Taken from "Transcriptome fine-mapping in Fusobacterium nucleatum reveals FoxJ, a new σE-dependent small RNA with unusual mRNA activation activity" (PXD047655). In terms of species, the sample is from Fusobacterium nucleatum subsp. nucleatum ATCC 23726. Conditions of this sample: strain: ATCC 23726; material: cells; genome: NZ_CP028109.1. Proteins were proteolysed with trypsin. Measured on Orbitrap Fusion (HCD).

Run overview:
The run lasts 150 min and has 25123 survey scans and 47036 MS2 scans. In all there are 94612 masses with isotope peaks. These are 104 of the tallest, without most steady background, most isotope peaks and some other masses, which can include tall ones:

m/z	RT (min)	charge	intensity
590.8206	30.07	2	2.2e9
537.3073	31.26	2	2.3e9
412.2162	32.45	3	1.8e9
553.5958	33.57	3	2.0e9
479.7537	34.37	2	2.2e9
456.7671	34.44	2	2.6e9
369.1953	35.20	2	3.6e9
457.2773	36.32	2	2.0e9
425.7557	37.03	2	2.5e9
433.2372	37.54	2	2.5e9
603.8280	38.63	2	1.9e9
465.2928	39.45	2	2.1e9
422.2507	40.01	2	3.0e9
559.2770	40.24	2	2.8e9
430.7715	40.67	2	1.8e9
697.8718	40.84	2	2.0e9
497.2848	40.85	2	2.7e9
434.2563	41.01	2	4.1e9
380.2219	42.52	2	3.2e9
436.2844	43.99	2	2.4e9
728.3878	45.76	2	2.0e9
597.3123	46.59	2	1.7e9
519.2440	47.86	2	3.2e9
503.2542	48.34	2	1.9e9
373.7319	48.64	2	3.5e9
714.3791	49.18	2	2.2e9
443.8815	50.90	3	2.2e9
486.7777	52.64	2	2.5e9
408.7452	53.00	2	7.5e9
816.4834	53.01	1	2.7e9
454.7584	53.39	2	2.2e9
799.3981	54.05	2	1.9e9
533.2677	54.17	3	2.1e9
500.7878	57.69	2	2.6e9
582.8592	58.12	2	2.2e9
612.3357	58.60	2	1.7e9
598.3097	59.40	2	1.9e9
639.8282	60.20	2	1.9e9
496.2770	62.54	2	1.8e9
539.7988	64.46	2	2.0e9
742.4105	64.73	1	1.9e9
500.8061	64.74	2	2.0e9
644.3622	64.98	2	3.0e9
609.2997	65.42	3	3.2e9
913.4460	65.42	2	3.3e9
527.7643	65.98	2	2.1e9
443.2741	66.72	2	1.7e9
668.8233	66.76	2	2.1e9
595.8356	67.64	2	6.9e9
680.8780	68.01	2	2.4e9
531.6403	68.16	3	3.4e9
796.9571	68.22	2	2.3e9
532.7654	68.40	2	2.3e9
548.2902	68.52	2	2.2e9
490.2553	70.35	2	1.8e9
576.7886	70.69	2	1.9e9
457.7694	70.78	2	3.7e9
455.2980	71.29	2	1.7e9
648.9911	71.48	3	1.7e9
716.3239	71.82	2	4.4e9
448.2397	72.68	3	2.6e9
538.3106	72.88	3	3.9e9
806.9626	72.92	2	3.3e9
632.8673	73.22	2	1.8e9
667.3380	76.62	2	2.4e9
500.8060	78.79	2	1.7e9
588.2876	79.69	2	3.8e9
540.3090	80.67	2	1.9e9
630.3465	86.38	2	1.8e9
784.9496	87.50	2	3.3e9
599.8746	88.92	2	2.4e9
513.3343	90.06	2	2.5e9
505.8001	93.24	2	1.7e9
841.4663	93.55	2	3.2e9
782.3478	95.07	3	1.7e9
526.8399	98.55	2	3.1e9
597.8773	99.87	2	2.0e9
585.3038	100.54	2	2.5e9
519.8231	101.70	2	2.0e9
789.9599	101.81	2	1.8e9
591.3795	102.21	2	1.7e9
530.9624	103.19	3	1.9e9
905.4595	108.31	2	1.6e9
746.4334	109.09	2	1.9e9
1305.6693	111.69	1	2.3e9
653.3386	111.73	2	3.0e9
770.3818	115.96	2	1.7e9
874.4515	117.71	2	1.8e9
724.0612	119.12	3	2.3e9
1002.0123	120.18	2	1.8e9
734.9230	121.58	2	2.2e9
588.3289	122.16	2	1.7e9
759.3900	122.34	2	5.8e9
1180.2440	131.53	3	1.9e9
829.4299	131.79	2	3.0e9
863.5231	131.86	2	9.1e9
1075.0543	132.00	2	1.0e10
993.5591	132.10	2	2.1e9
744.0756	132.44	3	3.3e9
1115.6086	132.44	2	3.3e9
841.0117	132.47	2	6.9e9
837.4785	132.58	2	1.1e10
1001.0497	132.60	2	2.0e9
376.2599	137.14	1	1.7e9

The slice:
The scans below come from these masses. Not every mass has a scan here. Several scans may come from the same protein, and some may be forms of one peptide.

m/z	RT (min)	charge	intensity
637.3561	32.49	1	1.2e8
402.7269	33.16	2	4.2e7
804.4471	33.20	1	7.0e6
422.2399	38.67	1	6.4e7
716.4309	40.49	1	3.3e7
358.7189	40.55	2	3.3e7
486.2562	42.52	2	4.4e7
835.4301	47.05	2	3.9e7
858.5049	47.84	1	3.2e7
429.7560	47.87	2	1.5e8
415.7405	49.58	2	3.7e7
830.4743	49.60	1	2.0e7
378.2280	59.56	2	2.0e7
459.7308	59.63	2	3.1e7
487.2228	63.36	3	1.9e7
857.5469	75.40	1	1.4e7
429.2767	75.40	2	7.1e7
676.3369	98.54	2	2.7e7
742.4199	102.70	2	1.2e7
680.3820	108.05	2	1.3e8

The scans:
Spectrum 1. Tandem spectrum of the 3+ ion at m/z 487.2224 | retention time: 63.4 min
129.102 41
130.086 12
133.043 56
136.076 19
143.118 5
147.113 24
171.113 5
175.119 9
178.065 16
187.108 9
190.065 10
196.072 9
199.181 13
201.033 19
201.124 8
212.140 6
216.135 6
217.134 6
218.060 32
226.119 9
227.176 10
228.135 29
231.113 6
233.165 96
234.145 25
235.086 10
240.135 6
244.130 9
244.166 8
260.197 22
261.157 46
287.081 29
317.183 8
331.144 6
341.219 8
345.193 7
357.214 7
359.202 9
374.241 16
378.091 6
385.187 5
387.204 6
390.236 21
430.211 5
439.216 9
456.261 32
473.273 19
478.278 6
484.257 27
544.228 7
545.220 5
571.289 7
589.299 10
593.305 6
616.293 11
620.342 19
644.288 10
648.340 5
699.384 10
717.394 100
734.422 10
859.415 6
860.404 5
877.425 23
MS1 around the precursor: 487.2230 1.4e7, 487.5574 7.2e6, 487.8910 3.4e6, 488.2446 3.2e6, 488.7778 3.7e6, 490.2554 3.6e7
First choice: unknown

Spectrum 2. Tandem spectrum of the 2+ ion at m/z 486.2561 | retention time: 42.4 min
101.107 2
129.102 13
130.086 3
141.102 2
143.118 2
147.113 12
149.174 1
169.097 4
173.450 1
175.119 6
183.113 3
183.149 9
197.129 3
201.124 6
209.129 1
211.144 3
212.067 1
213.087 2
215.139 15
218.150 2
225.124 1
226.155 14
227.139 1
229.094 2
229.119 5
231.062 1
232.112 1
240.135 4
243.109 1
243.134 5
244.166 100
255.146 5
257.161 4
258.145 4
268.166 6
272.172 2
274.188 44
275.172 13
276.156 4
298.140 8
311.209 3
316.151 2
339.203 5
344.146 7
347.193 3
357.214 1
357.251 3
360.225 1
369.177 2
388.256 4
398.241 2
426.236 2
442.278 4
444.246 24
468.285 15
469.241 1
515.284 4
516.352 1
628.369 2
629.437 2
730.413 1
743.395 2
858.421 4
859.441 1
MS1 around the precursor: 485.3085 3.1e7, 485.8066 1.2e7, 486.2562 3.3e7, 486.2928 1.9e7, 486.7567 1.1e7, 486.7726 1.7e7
First choice: IDDLAPAEK, probability 99%
From: Signal recognition particle protein (ffh, D5RDD1)
Annotation: {"y4": 444.246, "y1-H2O": 129.102, "y1": 147.113, "int(PAE)": 298.140, "b3": 344.146, "a2": 201.124, "b2": 229.119, "y5": 515.284, "int(APA)": 240.135, "y5++": 258.145, "y8": 858.421, "y2": 276.156, "y1-NH3": 130.086, "y3": 347.193, "y7": 743.395, "a3": 316.151, "y6": 628.369, "immonium K": 101.107, "int(APAE)": 369.177, "y4-H2O": 426.236}

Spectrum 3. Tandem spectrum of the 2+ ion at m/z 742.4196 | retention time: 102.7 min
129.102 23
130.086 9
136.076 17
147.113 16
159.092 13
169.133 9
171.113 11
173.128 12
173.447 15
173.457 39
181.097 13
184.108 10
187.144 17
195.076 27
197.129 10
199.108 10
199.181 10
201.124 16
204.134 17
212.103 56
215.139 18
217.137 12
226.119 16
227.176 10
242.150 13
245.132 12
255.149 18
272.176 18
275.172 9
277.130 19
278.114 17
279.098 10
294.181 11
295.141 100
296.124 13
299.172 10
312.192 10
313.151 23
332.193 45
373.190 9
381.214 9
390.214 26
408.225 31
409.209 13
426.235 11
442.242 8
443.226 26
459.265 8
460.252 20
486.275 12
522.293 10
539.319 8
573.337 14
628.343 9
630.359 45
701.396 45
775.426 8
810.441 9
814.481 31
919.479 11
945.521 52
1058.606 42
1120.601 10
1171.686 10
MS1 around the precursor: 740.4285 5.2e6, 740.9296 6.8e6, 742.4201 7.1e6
First choice: NPTIIMLAGLQGAGK, probability 99%
From: Signal recognition particle protein (ffh, D5RDD1)
Annotation: {"b3-H2O": 295.141, "b2": 212.103, "y10": 945.521, "y4": 332.193, "y7": 630.359, "y8": 701.396, "y11": 1058.606, "b4-H2O": 408.225, "y9": 814.481, "b2-NH3": 195.076, "y5-NH3": 443.226, "b3": 313.151, "y1-H2O": 129.102, "y5": 460.252, "int(TI)": 215.139, "int(TI-CO)": 187.144, "y2": 204.134, "y1": 147.113, "y6": 573.337, "b3-NH3": 296.124, "int(LQ)": 242.150, "int(PT-H2O)": 181.097, "b4-NH3": 409.209, "int(IM)": 245.132, "int(IM-CO)": 217.137, "int(PTI-H2O)": 294.181, "b4": 426.235, "int(GL)": 171.113, "int(II-CO)": 199.181, "int(GLQ)": 299.172, "b5-NH3": 522.293, "int(PT)": 199.108, "y12": 1171.686, "int(TI-H2O)": 197.129, "a2": 184.108, "int(PTI)": 312.192, "int(II)": 227.176, "y3": 275.172, "int(MLAG)": 373.190, "y1-NH3": 130.086, "b5": 539.319, "int(TIIM)": 459.265}

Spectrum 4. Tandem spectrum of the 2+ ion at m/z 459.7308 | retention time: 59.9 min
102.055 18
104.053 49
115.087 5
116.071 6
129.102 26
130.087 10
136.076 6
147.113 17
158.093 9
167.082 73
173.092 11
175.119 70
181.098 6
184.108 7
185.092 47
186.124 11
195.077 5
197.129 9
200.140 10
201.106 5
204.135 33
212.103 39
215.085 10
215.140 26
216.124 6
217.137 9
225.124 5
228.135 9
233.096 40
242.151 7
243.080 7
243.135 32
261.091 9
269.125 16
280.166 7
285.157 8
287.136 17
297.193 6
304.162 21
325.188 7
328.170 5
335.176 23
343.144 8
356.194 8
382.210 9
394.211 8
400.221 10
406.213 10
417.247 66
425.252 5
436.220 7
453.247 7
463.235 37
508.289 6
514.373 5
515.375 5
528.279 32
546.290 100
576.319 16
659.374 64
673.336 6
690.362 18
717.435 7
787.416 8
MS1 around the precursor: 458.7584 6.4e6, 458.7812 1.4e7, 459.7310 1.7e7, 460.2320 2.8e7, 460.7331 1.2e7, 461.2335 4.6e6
First choice: MPNIGAMGK, probability 99%
From: Signal recognition particle protein (ffh, D5RDD1)
Annotation: {"immonium M": 104.053, "y5": 463.235, "y2": 204.135, "y1-H2O": 129.102, "y3": 335.176, "y7": 690.362, "y1": 147.113, "y6": 576.319, "y2-H2O": 186.124, "y1-NH3": 130.087, "y4": 406.213, "int(PNIG)": 382.210, "int(NIG)": 285.157, "int(NIGA)": 356.194, "b3": 343.144, "y8": 787.416, "y8++": 394.211, "int(PNI)": 325.188, "int(IGA)": 242.151, "int(PNIGA)": 453.247, "y7-NH3": 673.336, "a2": 201.106}

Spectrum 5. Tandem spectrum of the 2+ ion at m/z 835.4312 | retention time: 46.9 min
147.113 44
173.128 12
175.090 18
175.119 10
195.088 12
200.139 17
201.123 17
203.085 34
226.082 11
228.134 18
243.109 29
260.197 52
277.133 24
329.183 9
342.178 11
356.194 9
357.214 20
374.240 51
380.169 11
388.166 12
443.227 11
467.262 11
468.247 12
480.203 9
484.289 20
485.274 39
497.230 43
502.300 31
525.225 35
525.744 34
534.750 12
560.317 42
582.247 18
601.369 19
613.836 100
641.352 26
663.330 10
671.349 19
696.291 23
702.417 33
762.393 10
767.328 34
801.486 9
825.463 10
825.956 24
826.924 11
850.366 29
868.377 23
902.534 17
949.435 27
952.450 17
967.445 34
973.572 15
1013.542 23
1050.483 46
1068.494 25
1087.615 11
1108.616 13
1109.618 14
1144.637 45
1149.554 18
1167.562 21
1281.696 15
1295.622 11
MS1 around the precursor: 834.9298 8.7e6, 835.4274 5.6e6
First choice: MAGQHGNATVTVQNLK selected as M+1, probability 90%
From: Large ribosomal subunit protein uL3 (rplC, Q8RIF5)
Annotation: {"y2": 260.197, "y3": 374.240, "b11-H2O": 1050.483, "y11": 1144.637, "y1": 147.113, "a5": 497.230, "y4-NH3": 485.274, "b5": 525.225, "b11-H2O++": 525.744, "b10": 967.445, "b2": 203.085, "b8": 767.328, "y6": 702.417, "y4": 502.300, "b9-H2O": 850.366, "int(QN)": 243.109, "b10-H2O": 949.435, "y12++": 641.352, "b11": 1068.494, "b9": 868.377, "b7": 696.291, "b12": 1167.562, "y4-H2O": 484.289, "y3-NH3": 357.214, "y5": 601.369, "b6": 582.247, "b12-H2O": 1149.554, "int(VQ)": 228.134, "a2": 175.090, "int(VQ-CO)": 200.139, "y8": 902.534, "int(TV)": 201.123, "y9": 973.572, "y12": 1281.696, "int(TV-CO)": 173.128, "int(HG)": 195.088, "b11++": 534.750, "b4": 388.166, "int(VQN)": 342.178, "int(GQHG)": 380.169, "int(TVQN)": 443.227, "y10": 1087.615, "b13": 1295.622, "y7": 801.486, "int(TVQ)": 329.183, "int(QNL)": 356.194}

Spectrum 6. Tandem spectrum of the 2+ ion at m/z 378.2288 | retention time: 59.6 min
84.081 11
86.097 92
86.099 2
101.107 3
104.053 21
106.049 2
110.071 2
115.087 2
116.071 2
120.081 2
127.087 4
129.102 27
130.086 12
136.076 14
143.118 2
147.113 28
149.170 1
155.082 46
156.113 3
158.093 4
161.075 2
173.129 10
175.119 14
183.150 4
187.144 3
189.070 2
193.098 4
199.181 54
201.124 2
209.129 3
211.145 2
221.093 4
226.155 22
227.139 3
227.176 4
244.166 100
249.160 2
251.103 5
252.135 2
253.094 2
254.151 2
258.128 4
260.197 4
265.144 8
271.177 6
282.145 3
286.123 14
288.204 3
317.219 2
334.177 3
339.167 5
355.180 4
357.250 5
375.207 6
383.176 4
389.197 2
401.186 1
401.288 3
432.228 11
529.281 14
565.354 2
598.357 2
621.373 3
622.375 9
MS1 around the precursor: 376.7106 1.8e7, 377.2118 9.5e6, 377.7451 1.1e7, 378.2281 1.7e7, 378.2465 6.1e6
First choice: LIPGMPK, probability 98%
From: Signal recognition particle protein (ffh, D5RDD1)
Annotation: {"y2": 244.166, "immonium L/I": 86.097, "a2": 199.181, "int(PG)": 155.082, "y1": 147.113, "y1-H2O": 129.102, "y2-H2O": 226.155, "immonium M": 104.053, "int(PGM)": 286.123, "y5": 529.281, "y1-NH3": 130.086, "immonium K-NH3": 84.081, "y4": 432.228, "y5++": 265.144, "y3": 375.207, "b2": 227.176, "int(PG-CO)": 127.087, "int(IP-CO)": 183.150, "int(PGMP)": 383.176, "immonium K": 101.107, "y2-NH3": 227.139, "int(GM)": 189.070, "int(IP)": 211.145, "int(GM-CO)": 161.075}

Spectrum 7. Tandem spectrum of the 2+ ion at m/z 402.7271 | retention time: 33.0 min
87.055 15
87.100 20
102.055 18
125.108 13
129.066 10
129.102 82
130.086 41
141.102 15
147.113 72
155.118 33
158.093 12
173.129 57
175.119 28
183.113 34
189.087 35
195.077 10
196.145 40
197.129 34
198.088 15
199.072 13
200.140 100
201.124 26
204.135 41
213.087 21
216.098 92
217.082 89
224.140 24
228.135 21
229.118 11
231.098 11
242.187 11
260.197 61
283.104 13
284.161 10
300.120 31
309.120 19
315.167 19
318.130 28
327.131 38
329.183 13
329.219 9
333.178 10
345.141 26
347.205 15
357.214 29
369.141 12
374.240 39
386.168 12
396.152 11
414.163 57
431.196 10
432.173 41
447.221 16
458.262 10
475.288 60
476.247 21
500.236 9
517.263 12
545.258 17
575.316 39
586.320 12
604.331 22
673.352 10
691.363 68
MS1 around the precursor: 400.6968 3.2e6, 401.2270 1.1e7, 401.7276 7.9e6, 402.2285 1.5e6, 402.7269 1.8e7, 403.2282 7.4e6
First choice: LSETNIK, probability 99%
From: Signal recognition particle protein (ffh, D5RDD1)
Annotation: {"y1-H2O": 129.102, "y1": 147.113, "y6": 691.363, "y2": 260.197, "y4": 475.288, "a2": 173.129, "int(SETN)": 432.173, "y1-NH3": 130.086, "y3": 374.240, "int(ETN-H2O)": 327.131, "b2-H2O": 183.113, "int(SET-H2O)": 300.120, "y3-NH3": 357.214, "int(SET)": 318.130, "b2": 201.124, "int(ETN)": 345.141, "y5": 604.331, "immonium E": 102.055, "b5": 545.258, "immonium N": 87.055, "int(TNI)": 329.183, "y5-H2O": 586.320, "a5": 517.263, "y2-H2O": 242.187, "y6-H2O": 673.352, "y4-NH3": 458.262}

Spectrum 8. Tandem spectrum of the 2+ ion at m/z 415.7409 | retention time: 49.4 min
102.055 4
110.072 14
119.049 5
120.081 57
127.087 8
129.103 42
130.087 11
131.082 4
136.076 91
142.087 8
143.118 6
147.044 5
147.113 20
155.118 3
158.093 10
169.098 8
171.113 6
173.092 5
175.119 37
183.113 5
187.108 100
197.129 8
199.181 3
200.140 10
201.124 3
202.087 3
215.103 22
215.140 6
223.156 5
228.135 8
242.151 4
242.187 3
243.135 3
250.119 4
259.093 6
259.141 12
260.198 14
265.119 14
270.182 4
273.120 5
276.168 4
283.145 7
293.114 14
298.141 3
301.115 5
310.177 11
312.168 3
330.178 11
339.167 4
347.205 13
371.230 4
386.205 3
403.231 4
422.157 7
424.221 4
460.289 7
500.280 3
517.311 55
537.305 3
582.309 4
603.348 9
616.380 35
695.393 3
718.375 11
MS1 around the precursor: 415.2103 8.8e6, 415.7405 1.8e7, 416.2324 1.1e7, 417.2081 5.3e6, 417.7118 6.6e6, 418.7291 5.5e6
First choice: DVVGIATR, probability 99%
From: Signal recognition particle protein (ffh, D5RDD1)
Annotation: {"a2": 187.108, "y5": 517.311, "y1": 175.119, "y6": 616.380, "b2": 215.103, "y3": 347.205, "y2-NH3": 259.141, "y3-NH3": 330.178, "y1-NH3": 158.093, "y4": 460.289, "int(VGI)": 270.182, "int(GIA)": 242.151, "y2": 276.168, "y5-NH3": 500.280, "b6-H2O": 537.305}

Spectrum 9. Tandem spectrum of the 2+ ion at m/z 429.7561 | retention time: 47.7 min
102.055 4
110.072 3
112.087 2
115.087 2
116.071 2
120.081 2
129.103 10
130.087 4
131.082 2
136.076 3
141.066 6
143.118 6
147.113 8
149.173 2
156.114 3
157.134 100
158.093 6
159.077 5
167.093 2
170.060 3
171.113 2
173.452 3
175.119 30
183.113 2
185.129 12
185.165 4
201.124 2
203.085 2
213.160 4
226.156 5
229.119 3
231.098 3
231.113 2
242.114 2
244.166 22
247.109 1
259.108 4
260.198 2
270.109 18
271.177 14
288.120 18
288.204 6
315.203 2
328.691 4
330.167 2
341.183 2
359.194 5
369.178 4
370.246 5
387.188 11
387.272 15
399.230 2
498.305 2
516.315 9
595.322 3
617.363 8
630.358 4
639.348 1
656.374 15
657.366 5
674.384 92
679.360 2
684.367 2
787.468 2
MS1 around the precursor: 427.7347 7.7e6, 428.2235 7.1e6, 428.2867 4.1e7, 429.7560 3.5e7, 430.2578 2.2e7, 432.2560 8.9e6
First choice: AIGTEVIR, probability 99%
From: Signal recognition particle protein (ffh, D5RDD1)
Annotation: {"a2": 157.134, "y6": 674.384, "y1": 175.119, "int(GTE-H2O)": 270.109, "int(GTE)": 288.120, "y3": 387.272, "y6-H2O": 656.374, "y2-NH3": 271.177, "b2": 185.129, "int(GTEV)": 387.188, "y4": 516.315, "y5": 617.363, "y2": 288.204, "y1-NH3": 158.093, "int(IG-CO)": 143.118, "int(GT-H2O)": 141.066, "int(GT)": 159.077, "y3-NH3": 370.246, "int(VI-CO)": 185.165, "y6-H2O++": 328.691, "int(VI)": 213.160, "immonium E": 102.055, "int(EV)": 229.119, "int(TE)": 231.098, "y7": 787.468, "int(TEV)": 330.167, "int(IG)": 171.113, "int(EV-CO)": 201.124, "immonium R-NH3": 112.087, "int(GT-CO)": 131.082, "y4-H2O": 498.305}

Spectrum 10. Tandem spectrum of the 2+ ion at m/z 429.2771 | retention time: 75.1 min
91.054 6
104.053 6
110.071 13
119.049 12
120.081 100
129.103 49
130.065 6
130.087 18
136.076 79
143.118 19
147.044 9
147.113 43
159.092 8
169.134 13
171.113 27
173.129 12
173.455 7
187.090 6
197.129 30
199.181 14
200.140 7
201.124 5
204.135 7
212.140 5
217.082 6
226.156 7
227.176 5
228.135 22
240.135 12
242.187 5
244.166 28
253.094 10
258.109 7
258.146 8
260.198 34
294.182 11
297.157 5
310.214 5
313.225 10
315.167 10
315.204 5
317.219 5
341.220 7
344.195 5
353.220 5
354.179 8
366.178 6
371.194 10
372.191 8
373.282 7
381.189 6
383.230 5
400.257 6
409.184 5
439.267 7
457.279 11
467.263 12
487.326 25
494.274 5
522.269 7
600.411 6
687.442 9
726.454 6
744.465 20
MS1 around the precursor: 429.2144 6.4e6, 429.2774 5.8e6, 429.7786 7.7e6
First choice: LGSLGGILK, probability 99%
From: Signal recognition particle protein (ffh, D5RDD1)
Annotation: {"y1-H2O": 129.103, "y1": 147.113, "y2": 260.198, "y5++": 244.166, "b2": 171.113, "y5": 487.326, "int(LGG)": 228.135, "y8": 744.465, "a2": 143.118, "y1-NH3": 130.087, "b3-H2O": 240.135, "b6-H2O": 467.263, "int(GSLG)": 315.167, "y7": 687.442, "b3": 258.146, "int(LGGI)": 341.220, "y3": 373.282, "y6": 600.411, "y8-H2O": 726.454, "b4-H2O": 353.220, "y2-H2O": 242.187}

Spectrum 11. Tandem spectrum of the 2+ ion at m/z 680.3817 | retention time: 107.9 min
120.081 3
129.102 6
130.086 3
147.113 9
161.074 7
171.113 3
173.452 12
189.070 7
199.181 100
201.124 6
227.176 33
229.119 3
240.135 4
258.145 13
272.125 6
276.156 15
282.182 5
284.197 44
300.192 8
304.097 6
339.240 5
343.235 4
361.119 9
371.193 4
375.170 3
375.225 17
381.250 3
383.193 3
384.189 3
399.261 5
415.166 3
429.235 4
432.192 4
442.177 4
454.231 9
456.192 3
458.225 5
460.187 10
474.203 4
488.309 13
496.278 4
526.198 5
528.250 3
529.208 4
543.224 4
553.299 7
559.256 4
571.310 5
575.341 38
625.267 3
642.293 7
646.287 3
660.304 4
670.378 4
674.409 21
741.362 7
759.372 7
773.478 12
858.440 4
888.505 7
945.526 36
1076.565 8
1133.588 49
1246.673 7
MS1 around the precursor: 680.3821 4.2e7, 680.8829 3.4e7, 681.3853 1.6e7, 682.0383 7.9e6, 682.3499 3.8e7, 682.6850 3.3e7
First choice: ILGMGDVVSLVEK, probability 99%
From: Signal recognition particle protein (ffh, D5RDD1)
Annotation: {"a2": 199.181, "y11": 1133.588, "b3": 284.197, "y5": 575.341, "y9": 945.526, "b2": 227.176, "y6": 674.409, "y3": 375.225, "y2": 276.156, "y2-H2O": 258.145, "y4": 488.309, "y7": 773.478, "int(GMGD)": 361.119, "y1": 147.113, "int(VSL)": 300.192, "y10": 1076.565, "int(GM-CO)": 161.074, "int(GM)": 189.070, "y12": 1246.673, "y8": 888.505, "int(MGD)": 304.097, "int(GDV)": 272.125, "int(SL)": 201.124, "y1-H2O": 129.102, "int(VVSL)": 399.261, "int(VSL-H2O)": 282.182, "int(GDVV)": 371.193, "int(SLVE)": 429.235, "y1-NH3": 130.086, "int(VE)": 229.119, "int(LG)": 171.113}

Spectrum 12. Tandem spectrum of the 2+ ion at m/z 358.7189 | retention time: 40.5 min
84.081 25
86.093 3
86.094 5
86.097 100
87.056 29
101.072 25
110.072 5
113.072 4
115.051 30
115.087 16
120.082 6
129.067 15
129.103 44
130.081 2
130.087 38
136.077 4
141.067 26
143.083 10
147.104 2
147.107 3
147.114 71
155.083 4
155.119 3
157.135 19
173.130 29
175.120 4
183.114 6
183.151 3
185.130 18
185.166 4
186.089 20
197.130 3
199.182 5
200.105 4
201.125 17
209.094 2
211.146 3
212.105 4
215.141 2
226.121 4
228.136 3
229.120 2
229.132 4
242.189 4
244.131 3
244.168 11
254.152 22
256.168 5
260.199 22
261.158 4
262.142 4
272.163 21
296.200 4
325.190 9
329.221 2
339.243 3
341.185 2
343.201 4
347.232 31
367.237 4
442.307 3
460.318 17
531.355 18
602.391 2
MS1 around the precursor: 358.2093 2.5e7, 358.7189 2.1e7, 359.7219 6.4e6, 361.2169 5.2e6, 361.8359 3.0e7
First choice: GGAALSIK, probability 99%
From: Signal recognition particle protein (ffh, D5RDD1)
Annotation: {"immonium L/I": 86.097, "y1": 147.114, "y1-H2O": 129.103, "y1-NH3": 130.087, "y3": 347.232, "b2": 115.051, "a2": 87.056, "int(LS-CO)": 173.130, "immonium K-NH3": 84.081, "int(GA-CO)": 101.072, "y2": 260.199, "int(ALS-H2O)": 254.152, "int(ALS)": 272.163, "b3": 186.089, "int(AL-CO)": 157.135, "int(AL)": 185.130, "y5": 531.355, "y4": 460.318, "int(LS)": 201.125, "int(AA-CO)": 115.087, "int(GA)": 129.067, "int(AA)": 143.083, "int(LS-H2O)": 183.114, "int(AAL)": 256.168, "int(AALS)": 343.201, "int(GAA)": 200.105, "y2-H2O": 242.189, "y4-H2O": 442.307, "y6": 602.391, "y3-H2O": 329.221}

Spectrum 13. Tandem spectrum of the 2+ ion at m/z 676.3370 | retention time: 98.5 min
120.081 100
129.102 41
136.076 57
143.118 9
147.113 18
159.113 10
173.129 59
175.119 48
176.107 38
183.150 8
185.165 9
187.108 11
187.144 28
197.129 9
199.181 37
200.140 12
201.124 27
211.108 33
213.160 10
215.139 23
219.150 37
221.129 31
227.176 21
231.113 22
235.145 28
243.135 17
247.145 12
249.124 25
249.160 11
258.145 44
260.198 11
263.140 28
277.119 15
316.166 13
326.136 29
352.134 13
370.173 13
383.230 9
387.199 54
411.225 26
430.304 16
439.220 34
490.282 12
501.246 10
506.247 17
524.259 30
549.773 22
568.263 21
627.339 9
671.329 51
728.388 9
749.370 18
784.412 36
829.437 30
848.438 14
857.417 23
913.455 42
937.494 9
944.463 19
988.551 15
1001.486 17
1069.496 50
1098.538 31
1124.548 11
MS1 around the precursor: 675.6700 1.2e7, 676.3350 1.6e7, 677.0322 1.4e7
First choice: LN[Ammonia-loss]DIEIFHPDR, probability 70%
From: Signal recognition particle protein (ffh, D5RDD1), if the peptide is right
Annotation: {"immonium F": 120.081, "y3": 387.199, "y5": 671.329, "y1": 175.119, "y7": 913.455, "y6": 784.412, "b4": 439.220, "b2": 211.108, "y4": 524.259, "b3": 326.136, "a4": 411.225, "b5": 568.263, "y4-H2O": 506.247, "y3-NH3": 370.173, "y9-NH3": 1124.548}

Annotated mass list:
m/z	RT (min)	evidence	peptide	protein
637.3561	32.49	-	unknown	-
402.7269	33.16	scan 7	LSETNIK	ffh
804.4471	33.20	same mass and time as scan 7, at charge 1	LSETNIK	ffh
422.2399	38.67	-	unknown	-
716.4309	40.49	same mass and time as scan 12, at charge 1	GGAALSIK	ffh
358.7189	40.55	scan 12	GGAALSIK	ffh
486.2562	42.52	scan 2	IDDLAPAEK	ffh
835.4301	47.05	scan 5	MAGQHGNATVTVQNLK selected as M+1	rplC
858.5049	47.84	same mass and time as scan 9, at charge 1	AIGTEVIR	ffh
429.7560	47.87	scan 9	AIGTEVIR	ffh
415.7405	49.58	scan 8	DVVGIATR	ffh
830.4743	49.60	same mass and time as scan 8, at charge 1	DVVGIATR	ffh
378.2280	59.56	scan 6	LIPGMPK	ffh
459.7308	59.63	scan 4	MPNIGAMGK	ffh
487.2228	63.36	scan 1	unknown	-
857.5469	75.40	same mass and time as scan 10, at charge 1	LGSLGGILK	ffh
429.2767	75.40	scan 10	LGSLGGILK	ffh
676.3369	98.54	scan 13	LN[Ammonia-loss]DIEIFHPDR (uncertain)	ffh, if the peptide is right
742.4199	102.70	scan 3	NPTIIMLAGLQGAGK	ffh
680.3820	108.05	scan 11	ILGMGDVVSLVEK	ffh

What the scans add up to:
- Scans 2, 3, 4, 6, 7, 8, 9, 10, 11 and 12: 10 peptides of Signal recognition particle protein (ffh, D5RDD1). These scans cover residues 22-28, 59-66, 99-113, 166-173, 255-262, 293-305, 342-366 and 430-438 of its 444 residues. Scan 13 may belong here too.